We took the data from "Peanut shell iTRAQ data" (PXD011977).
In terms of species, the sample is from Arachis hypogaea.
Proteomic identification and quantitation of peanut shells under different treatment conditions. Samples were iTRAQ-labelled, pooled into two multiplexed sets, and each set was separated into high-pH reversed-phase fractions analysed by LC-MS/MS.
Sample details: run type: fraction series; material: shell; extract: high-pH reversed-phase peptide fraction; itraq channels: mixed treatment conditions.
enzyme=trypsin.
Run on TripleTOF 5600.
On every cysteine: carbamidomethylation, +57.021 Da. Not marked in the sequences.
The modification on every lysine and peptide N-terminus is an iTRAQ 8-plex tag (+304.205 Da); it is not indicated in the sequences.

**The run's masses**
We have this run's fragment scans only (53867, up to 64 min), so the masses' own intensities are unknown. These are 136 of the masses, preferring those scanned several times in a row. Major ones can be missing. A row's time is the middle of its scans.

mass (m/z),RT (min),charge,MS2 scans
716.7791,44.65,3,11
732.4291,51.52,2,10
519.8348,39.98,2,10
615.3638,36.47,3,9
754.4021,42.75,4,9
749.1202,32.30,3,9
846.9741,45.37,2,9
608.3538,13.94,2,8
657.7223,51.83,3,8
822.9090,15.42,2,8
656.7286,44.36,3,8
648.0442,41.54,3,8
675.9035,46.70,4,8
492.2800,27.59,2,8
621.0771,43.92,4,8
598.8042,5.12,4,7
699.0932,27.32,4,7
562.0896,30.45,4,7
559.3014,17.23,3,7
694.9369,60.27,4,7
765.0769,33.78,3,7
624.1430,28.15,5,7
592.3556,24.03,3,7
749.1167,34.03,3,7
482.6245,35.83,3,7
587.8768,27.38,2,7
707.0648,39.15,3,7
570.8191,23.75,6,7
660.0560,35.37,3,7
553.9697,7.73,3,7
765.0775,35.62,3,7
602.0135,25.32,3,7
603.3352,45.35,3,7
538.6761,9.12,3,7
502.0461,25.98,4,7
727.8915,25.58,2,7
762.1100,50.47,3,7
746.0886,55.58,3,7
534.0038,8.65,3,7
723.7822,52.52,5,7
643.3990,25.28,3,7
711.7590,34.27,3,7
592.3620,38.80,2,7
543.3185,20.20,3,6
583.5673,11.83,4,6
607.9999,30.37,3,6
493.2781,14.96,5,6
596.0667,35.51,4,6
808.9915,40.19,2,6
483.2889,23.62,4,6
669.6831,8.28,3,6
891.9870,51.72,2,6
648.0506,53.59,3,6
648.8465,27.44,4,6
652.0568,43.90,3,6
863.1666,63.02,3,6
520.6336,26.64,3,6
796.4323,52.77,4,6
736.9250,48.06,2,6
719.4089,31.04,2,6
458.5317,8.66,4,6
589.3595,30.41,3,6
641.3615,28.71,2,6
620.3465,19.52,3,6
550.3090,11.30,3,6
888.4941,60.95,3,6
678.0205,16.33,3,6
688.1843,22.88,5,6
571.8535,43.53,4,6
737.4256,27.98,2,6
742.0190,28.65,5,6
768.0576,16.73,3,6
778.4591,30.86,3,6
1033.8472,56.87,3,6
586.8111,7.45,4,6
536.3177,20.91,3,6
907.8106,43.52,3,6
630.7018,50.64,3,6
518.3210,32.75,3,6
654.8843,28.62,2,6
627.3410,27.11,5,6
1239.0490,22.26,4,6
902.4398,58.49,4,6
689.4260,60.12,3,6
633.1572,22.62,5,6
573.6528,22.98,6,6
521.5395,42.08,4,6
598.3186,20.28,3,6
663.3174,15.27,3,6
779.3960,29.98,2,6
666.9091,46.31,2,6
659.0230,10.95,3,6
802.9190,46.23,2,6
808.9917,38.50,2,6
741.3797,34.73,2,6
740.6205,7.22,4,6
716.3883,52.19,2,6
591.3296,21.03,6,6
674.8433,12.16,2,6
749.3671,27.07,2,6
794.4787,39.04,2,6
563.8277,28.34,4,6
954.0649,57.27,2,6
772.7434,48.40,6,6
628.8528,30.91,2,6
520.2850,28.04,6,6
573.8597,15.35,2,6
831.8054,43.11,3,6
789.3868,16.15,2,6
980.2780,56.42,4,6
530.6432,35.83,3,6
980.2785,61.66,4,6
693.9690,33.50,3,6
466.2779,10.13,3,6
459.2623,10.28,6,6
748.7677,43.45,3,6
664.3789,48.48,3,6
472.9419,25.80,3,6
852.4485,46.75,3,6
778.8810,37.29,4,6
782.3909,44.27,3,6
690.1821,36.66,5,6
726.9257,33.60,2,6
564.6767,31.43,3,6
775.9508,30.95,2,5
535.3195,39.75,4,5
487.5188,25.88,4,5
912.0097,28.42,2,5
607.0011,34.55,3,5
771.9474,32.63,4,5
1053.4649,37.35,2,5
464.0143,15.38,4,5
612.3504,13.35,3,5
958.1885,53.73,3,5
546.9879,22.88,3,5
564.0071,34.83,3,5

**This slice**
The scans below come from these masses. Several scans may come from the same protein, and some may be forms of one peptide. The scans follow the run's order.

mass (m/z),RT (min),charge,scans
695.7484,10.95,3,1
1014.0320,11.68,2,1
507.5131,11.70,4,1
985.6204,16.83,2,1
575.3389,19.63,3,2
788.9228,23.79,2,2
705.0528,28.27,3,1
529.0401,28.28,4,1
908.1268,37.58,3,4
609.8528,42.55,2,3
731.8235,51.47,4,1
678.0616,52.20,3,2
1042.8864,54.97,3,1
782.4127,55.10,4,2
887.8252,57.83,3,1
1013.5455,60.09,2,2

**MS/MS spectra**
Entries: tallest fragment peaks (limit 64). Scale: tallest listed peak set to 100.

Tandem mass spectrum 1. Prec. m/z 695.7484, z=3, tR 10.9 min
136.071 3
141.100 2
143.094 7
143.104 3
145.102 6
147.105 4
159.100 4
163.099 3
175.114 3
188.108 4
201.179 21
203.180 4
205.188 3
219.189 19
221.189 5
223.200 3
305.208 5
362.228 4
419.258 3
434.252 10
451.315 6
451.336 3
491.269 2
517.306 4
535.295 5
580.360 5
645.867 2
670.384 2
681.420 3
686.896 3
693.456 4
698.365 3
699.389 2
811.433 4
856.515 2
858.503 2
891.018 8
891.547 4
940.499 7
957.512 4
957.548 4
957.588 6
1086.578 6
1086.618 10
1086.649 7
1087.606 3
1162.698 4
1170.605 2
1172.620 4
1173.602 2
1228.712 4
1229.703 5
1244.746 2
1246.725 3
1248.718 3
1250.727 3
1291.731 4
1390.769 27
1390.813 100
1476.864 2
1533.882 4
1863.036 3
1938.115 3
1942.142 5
Call: GGPVKDELETK, fairly confident, 90%
Protein: Activator of Hsp90 ATPase AHSA1-like N-terminal domain-containing protein (Ahy_B06g080137, A0A444YH54)
Explained peaks: 305.208 (cleaved tag) | 362.228 (b1) | 419.258 (b2) | 451.315 (y1) | 681.420 (y3) | 1162.698 (b6) | 1291.731 (b7) | 1533.882 (b9)

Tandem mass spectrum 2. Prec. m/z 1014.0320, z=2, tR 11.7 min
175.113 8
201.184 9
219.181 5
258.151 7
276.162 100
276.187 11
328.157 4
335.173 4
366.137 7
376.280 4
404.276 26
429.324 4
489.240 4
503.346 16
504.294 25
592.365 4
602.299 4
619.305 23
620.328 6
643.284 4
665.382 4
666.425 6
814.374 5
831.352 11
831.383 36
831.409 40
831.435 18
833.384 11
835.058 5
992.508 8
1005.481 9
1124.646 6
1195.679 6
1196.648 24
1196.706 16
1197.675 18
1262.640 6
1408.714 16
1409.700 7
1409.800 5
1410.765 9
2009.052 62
Call: VVYTTGRDPDDLDTR, fairly confident, 90%
Protein: D-3-phosphoglycerate dehydrogenase (Ahy_B04g068939, A0A444ZB77)
Explained peaks: 258.151 (y2-H2O) | 276.162 (y2) | 376.280 (a1) | 404.276 (b1) | 503.346 (b2) | 619.305 (y5) | 666.425 (b3) | 831.383 (y7) | 1005.481 (precursor-NH3(2+)) | 1196.648 (b8) | 1408.714 (b10)

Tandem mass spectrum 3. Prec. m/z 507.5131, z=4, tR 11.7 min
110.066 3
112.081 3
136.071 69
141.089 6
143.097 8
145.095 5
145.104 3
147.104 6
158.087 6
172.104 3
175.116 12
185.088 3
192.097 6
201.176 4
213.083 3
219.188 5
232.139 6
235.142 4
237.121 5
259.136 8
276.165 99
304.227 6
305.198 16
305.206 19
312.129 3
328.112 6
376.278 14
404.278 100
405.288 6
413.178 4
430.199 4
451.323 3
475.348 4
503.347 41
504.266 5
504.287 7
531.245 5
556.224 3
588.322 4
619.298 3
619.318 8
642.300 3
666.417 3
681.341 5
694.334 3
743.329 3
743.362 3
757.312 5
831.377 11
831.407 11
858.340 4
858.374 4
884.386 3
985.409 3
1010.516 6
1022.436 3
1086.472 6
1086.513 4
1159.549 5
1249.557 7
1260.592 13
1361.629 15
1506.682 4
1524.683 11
The same neutral mass as scan 2, at another charge and at about the same time. The peaks in common include scan 2's b1, b2, b3, y2, y5 and y7.
Call: VVYTTGRDPDDLDTR, confident, 99%
Protein: D-3-phosphoglycerate dehydrogenase (Ahy_B04g068939, A0A444ZB77)
Explained peaks: 175.116 (y1) | 259.136 (y2-NH3) | 276.165 (y2) | 328.112 (int(DPD)) | 376.278 (a1) | 404.278 (b1) | 430.199 (int(TGRD)) | 475.348 (a2) | 503.347 (b2) | 504.287 (y4) | 556.224 (int(PDDLD)) | 619.298 (y5) | 666.417 (b3) | 831.377 (y7) | 1159.549 (y10) | 1260.592 (y11) | 1361.629 (y12) | 1506.682 (y13-H2O) | 1524.683 (y13)

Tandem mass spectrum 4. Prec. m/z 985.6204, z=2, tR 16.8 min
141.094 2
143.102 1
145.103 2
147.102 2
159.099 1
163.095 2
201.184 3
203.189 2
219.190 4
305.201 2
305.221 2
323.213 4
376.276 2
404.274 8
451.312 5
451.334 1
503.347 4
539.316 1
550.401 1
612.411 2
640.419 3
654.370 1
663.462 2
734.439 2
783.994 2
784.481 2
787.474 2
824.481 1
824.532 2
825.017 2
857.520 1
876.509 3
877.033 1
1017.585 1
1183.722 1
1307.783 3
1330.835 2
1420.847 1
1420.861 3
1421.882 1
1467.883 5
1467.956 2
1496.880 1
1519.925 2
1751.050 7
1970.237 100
Call: VVHFKGSRK, leaning, 75%
Protein: Nucleotide-diphospho-sugar transferase domain-containing protein (Ahy_B06g085506, A0A444YUS5), if the peptide is right
Explained peaks: 404.274 (b1) | 451.312 (y1) | 503.347 (b2) | 612.411 (a3) | 640.419 (b3) | 734.439 (y4-NH3) | 783.994 (y8(2+)) | 787.474 (b4) | 1330.835 (y6) | 1467.883 (y7) | 1519.925 (b8) | 1970.237 (precursor)

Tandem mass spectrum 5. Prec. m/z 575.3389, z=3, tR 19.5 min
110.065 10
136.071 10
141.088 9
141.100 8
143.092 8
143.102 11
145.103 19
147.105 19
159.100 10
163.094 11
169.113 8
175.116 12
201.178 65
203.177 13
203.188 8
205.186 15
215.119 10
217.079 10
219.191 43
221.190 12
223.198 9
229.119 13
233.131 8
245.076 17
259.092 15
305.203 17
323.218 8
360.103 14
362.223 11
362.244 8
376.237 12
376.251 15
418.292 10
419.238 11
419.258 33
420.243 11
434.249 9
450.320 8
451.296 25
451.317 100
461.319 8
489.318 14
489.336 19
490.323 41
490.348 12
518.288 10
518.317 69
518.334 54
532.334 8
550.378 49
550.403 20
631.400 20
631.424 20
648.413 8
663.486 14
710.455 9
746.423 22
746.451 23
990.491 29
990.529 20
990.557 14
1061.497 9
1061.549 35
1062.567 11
Call: GGVIDEDALVK, confident, 99%
Protein: D-3-phosphoglycerate dehydrogenase (Ahy_B04g068939, A0A444ZB77)
Explained peaks: 362.223 (b1) | 419.258 (b2) | 451.317 (y1) | 490.323 (a3) | 518.317 (b3) | 550.378 (y2) | 631.400 (b4) | 746.423 (b5) | 990.491 (b7)

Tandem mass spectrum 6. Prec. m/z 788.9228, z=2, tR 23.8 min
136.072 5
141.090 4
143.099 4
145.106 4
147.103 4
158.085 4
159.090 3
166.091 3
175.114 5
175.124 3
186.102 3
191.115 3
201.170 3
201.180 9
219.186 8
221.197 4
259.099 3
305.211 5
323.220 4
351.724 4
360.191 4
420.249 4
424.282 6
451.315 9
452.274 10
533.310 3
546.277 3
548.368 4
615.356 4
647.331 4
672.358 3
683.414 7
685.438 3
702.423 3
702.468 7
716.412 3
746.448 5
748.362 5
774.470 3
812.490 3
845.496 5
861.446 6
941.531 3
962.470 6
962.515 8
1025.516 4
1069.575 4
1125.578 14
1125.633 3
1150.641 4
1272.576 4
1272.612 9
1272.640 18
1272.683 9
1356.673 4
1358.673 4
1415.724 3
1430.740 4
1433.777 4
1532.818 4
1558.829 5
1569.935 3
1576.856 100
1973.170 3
Call: FYTLTTGANER, tentative, 60%
Protein: PsbP C-terminal domain-containing protein (Ahy_A04g017221, A0A445DAB3), if the peptide is right
Explained peaks: 305.211 (cleaved tag) | 424.282 (a1) | 452.274 (b1) | 615.356 (b2) | 748.362 (y7) | 861.446 (y8)

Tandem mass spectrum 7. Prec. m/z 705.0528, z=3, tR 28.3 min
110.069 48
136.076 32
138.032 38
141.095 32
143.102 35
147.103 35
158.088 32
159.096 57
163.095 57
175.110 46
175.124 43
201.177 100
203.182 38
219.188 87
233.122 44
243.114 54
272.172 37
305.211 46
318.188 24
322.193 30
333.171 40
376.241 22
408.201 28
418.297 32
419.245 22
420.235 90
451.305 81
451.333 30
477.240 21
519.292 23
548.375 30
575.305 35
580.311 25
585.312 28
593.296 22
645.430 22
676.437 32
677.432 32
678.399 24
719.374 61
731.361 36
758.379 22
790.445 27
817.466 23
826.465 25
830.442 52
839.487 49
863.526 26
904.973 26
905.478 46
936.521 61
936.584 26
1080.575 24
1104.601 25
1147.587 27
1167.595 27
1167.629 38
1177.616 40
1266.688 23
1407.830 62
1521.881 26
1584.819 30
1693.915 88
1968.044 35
Call: DGDRVVSGSPYFLGAIR, confident, 99%
Protein: Uncharacterized protein (Ahy_A05g023777, A0A445D4P0)
Explained peaks: 136.076 (Y immonium) | 175.124 (y1) | 420.235 (b1) | 575.305 (y11-H2O(2+)) | 580.311 (b9-H2O(2+)) | 719.374 (b11(2+)) | 731.361 (b4-NH3) | 830.442 (b5-NH3) | 839.487 (y7) | 904.973 (b15-NH3(2+)) | 905.478 (b15-NH3(2+) M+1) | 936.521 (y8) | 1080.575 (y10) | 1167.629 (y11) | 1177.616 (b9) | 1266.688 (y12) | 1521.881 (y14) | 1584.819 (b12) | 1693.915 (y16)

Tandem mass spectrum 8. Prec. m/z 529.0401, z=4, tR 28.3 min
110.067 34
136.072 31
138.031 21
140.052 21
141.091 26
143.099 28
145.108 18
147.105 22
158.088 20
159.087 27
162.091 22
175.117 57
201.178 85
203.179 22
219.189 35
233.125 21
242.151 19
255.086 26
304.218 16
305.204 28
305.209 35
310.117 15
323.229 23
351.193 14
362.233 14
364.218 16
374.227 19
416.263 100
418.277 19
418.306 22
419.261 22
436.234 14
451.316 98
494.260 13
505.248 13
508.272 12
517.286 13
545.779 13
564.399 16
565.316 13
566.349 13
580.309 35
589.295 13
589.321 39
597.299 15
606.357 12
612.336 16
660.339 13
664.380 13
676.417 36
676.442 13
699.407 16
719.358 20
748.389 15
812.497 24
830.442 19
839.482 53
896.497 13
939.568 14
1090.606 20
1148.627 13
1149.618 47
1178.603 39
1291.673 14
Call: DGDRVVSGSPYFLGAIR, confident, 99%
Protein: Uncharacterized protein (Ahy_A05g023777, A0A445D4P0)
Explained peaks: 175.117 (y1) | 242.151 (int(LGA)) | 416.263 (y4) | 508.272 (b7-H2O(2+)) | 517.286 (b7(2+)) | 565.316 (y16(3+)) | 580.309 (b9-H2O(2+)) | 589.321 (b9(2+)) | 676.417 (y6) | 719.358 (b11(2+)) | 748.389 (b4) | 830.442 (b5-NH3) | 839.482 (y7) | 1149.618 (y11-H2O)

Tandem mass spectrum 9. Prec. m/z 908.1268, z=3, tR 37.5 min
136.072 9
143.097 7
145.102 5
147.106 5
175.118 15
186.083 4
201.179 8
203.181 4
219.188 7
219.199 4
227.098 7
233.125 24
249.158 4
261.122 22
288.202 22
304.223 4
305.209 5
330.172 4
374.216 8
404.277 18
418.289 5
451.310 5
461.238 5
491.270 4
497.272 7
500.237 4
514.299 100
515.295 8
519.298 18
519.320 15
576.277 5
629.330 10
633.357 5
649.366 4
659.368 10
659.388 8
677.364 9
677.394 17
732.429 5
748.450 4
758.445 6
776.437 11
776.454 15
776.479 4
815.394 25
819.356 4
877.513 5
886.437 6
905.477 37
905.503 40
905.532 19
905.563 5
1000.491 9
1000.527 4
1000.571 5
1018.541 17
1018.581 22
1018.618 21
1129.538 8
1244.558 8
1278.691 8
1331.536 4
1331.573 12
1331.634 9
Call: VDGTVEIPYISDENAGEDPELR, confident, 99%
Protein: Activator of Hsp90 ATPase AHSA1-like N-terminal domain-containing protein (Ahy_B06g080137, A0A444YH54)
Explained peaks: 175.118 (y1) | 261.122 (int(PY)) | 288.202 (y2) | 404.277 (b1) | 461.238 (int(PYIS)) | 497.272 (y4-NH3) | 514.299 (y4) | 519.298 (b2) | 629.330 (y5) | 659.368 (b4-H2O) | 677.364 (b4) | 748.450 (a5) | 758.445 (b5-H2O) | 776.454 (b5) | 815.394 (y7) | 886.437 (y8) | 905.477 (b6) | 1000.571 (b7-H2O) | 1018.581 (b7) | 1244.558 (y11) | 1278.691 (b9) | 1331.573 (y12)

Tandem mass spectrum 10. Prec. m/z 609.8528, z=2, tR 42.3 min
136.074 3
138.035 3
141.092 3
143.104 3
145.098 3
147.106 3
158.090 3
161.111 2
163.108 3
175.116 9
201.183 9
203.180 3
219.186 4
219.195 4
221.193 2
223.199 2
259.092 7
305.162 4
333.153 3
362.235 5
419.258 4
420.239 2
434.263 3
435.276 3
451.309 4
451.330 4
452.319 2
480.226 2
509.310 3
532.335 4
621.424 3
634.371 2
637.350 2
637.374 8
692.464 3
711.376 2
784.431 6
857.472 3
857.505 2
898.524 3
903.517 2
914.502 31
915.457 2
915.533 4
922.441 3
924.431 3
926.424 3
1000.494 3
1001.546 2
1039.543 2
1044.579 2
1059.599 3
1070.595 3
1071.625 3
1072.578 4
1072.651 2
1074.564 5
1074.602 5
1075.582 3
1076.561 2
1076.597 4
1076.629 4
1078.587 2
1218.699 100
Call: GFQFLFR, fairly confident, 90%
Protein: Leucine aminopeptidase (Ahy_B09g099503, A0A444XUU8)
Explained peaks: 158.090 (y1-NH3) | 175.116 (y1) | 305.162 (y2-NH3) | 362.235 (b1) | 435.276 (y3) | 509.310 (b2) | 637.350 (b3) | 784.431 (b4) | 857.472 (y6) | 1044.579 (b6) | 1218.699 (precursor)

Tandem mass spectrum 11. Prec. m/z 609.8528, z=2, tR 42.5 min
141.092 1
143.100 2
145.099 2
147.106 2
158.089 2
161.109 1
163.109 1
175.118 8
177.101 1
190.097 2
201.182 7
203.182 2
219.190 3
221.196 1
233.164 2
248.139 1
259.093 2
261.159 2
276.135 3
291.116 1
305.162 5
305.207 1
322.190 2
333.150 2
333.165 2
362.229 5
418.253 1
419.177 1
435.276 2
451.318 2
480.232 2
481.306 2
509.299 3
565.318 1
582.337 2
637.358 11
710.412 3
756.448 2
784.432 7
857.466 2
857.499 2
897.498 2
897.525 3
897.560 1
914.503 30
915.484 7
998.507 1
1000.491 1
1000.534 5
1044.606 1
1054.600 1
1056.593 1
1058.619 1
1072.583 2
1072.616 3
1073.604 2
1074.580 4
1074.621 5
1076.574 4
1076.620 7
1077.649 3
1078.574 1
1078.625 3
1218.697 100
Same precursor as scan 10 and at about the same time. Recurring here: that scan's b1, b2, b3, b4, y1, y3 and y6.
Call: GFQFLFR, confident, 99%
Protein: Leucine aminopeptidase (Ahy_B09g099503, A0A444XUU8)
Explained peaks: 158.089 (y1-NH3) | 175.118 (y1) | 305.162 (y2-NH3) | 322.190 (y2) | 362.229 (b1) | 435.276 (y3) | 481.306 (a2) | 509.299 (b2) | 565.318 (y4-NH3) | 582.337 (y4) | 637.358 (b3) | 710.412 (y5) | 784.432 (b4) | 857.466 (y6) | 897.525 (b5) | 1218.697 (precursor)

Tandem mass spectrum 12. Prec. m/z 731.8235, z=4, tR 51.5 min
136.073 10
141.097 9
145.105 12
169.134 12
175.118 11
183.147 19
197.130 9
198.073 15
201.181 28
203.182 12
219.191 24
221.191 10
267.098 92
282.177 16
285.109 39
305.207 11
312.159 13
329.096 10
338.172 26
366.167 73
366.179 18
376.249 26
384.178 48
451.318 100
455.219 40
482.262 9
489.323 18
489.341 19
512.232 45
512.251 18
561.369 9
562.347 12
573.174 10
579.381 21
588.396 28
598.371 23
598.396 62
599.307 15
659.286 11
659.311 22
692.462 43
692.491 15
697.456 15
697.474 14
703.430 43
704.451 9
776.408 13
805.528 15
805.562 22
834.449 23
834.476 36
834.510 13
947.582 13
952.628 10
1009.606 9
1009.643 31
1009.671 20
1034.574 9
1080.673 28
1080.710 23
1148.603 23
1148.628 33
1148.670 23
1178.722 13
Call: none found

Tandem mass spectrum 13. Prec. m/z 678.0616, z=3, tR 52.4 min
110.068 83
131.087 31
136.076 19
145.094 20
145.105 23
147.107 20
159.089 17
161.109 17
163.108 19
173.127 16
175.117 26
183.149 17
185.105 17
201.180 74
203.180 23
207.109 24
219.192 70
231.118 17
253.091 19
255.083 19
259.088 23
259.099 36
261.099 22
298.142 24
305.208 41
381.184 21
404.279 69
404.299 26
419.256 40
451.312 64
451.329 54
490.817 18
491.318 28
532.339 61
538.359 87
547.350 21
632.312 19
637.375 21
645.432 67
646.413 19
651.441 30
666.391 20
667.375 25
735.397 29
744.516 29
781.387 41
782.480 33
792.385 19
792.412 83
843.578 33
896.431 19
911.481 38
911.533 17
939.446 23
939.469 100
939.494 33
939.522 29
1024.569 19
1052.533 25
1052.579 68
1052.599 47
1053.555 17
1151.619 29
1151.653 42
Call: VSEDGFLVVMLSK, confident, 99%
Protein: mitogen-activated protein kinase kinase (Ahy_B04g068937, A0A444ZB48)
Explained peaks: 404.279 (b1) | 451.312 (y1) | 490.817 (y6(2+)) | 491.318 (b2) | 538.359 (y2) | 547.350 (y7(2+)) | 651.441 (y3) | 735.397 (b4) | 782.480 (y4) | 792.412 (b5) | 911.481 (a6) | 939.469 (b6) | 1024.569 (a7) | 1052.579 (b7) | 1151.619 (b8)

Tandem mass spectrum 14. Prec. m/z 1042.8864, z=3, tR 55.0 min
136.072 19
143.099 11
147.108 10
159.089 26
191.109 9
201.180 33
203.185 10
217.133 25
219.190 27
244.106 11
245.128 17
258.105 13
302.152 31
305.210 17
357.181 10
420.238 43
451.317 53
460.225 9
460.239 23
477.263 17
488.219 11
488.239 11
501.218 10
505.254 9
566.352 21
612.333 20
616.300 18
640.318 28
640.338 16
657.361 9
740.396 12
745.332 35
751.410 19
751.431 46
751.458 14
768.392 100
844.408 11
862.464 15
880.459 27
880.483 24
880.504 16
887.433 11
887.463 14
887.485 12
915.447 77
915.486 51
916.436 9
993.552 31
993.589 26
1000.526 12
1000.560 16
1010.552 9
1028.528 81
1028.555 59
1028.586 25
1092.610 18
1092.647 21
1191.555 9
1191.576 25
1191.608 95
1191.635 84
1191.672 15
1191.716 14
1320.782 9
Call: DGYQFLYPFGWQEVVIEGQDK, confident, 99%
Protein: PsbP C-terminal domain-containing protein (Ahy_A04g017221, A0A445DAB3)
Explained peaks: 159.089 (W immonium) | 217.133 (int(PF-CO)) | 244.106 (int(GW)) | 245.128 (int(PF)) | 305.210 (cleaved tag) | 420.238 (b1) | 451.317 (y1) | 477.263 (b2) | 566.352 (y2) | 612.333 (a3) | 640.318 (b3) | 745.332 (int(PFGWQE)) | 751.431 (y4) | 768.392 (b4) | 862.464 (y5-H2O) | 880.459 (y5) | 915.447 (b5) | 993.552 (y6) | 1028.528 (b6) | 1092.610 (y7) | 1191.608 (b7) | 1191.672 (y8)

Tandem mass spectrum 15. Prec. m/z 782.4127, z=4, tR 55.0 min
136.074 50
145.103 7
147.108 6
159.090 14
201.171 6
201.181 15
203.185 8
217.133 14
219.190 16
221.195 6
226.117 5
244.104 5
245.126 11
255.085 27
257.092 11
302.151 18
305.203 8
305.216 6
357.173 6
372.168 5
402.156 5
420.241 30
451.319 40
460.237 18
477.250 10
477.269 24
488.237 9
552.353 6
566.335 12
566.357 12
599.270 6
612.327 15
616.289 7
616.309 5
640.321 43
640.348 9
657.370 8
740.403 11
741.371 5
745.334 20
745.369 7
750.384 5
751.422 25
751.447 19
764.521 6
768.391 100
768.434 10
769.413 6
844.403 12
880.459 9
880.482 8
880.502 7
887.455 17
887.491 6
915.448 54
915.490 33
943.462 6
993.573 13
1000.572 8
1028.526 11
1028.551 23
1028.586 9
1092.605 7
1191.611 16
Same neutral mass as scan 14, at another charge and at about the same time. Recurring here: scan 14's b4, b5, b6, b7, y1, y4, y5 and y7.
Call: DGYQFLYPFGWQEVVIEGQDK, confident, 99%
Protein: PsbP C-terminal domain-containing protein (Ahy_A04g017221, A0A445DAB3)
Explained peaks: 136.074 (Y immonium) | 159.090 (W immonium) | 217.133 (int(PF-CO)) | 245.126 (int(PF)) | 302.151 (int(PFG)) | 357.173 (int(QEV)) | 372.168 (int(GWQ)) | 420.241 (b1) | 451.319 (y1) | 477.269 (b2) | 566.335 (y2) | 612.327 (a3) | 616.289 (int(PFGWQ)) | 640.321 (b3) | 750.384 (b4-H2O) | 751.422 (y4) | 768.391 (b4) | 880.459 (y5) | 887.455 (a5) | 915.448 (b5) | 1028.526 (b6) | 1092.605 (y7) | 1191.611 (b7)

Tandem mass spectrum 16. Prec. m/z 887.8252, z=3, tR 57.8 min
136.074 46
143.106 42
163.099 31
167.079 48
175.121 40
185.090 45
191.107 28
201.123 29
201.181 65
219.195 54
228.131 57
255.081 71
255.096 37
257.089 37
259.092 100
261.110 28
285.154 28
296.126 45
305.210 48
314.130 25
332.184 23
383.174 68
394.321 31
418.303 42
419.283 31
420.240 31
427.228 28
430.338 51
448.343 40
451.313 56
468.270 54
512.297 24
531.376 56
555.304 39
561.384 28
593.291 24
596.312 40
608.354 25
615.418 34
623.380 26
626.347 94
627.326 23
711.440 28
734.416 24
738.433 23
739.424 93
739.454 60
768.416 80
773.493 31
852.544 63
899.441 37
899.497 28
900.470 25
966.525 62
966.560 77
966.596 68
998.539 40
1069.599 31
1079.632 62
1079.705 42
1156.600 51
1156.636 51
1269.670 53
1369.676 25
Call: YSAILNIPSELSAVMAANHVTR, confident, 98%
Protein: Leucine aminopeptidase (Ahy_B09g099503, A0A444XUU8)
Explained peaks: 136.074 (Y immonium) | 175.121 (y1) | 468.270 (b1) | 512.297 (y4) | 555.304 (b2) | 626.347 (b3) | 711.440 (a4) | 739.424 (b4) | 768.416 (y7) | 899.441 (y8) | 966.560 (b6) | 998.539 (y9) | 1079.632 (b7) | 1156.600 (y11) | 1269.670 (y12)

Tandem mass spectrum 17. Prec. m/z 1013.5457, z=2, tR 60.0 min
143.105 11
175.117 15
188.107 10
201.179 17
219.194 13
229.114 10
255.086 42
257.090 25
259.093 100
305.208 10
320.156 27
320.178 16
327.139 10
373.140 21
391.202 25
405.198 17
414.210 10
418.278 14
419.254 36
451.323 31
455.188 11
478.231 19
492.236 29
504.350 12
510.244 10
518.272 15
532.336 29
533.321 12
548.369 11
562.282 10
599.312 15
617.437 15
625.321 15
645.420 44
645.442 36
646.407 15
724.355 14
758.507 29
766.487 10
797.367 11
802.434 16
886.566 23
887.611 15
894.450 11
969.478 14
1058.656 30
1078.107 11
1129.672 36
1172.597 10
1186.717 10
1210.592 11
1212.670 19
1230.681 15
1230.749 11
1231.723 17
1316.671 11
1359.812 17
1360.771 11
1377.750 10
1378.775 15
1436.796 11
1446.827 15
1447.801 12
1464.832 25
Call: no reliable match

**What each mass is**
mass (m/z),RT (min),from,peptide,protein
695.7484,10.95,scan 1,GGPVKDELETK,Activator of Hsp90 ATPase AHSA1-like N-terminal domain-containing protein (A0A444YH54)
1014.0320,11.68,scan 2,VVYTTGRDPDDLDTR,D-3-phosphoglycerate dehydrogenase (A0A444ZB77)
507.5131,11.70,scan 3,VVYTTGRDPDDLDTR,D-3-phosphoglycerate dehydrogenase (A0A444ZB77)
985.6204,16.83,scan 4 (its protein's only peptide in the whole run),VVHFKGSRK (uncertain),"Nucleotide-diphospho-sugar transferase domain-containing protein (A0A444YUS5), if the peptide is right (rests on one peptide)"
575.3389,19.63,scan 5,GGVIDEDALVK,D-3-phosphoglycerate dehydrogenase (A0A444ZB77)
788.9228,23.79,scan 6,FYTLTTGANER (uncertain),"PsbP C-terminal domain-containing protein (A0A445DAB3), if the peptide is right"
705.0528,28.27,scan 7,DGDRVVSGSPYFLGAIR,Uncharacterized protein (A0A445D4P0)
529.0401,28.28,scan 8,DGDRVVSGSPYFLGAIR,Uncharacterized protein (A0A445D4P0)
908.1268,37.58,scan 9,VDGTVEIPYISDENAGEDPELR,Activator of Hsp90 ATPase AHSA1-like N-terminal domain-containing protein (A0A444YH54)
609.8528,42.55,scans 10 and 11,GFQFLFR,Leucine aminopeptidase (A0A444XUU8)
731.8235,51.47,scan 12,unknown,-
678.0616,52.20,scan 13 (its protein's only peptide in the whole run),VSEDGFLVVMLSK,mitogen-activated protein kinase kinase (A0A444ZB48) (rests on one peptide)
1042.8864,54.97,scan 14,DGYQFLYPFGWQEVVIEGQDK,PsbP C-terminal domain-containing protein (A0A445DAB3)
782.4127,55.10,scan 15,DGYQFLYPFGWQEVVIEGQDK,PsbP C-terminal domain-containing protein (A0A445DAB3)
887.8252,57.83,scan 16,YSAILNIPSELSAVMAANHVTR,Leucine aminopeptidase (A0A444XUU8)
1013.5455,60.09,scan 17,unknown,-

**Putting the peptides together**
- Scans 1 and 9: 2 peptides of Activator of Hsp90 ATPase AHSA1-like N-terminal domain-containing protein (Ahy_B06g080137, A0A444YH54). These scans cover residues 106-127 and 166-176 of its 359 residues.
- Scans 2, 3 and 5: 2 peptides of D-3-phosphoglycerate dehydrogenase (Ahy_B04g068939, A0A444ZB77). These scans cover residues 318-328 and 440-454 of its 629 residues.
- Scans 10, 11 and 16: 2 peptides of Leucine aminopeptidase (Ahy_B09g099503, A0A444XUU8). These scans cover residues 148-169 and 394-400 of its 609 residues.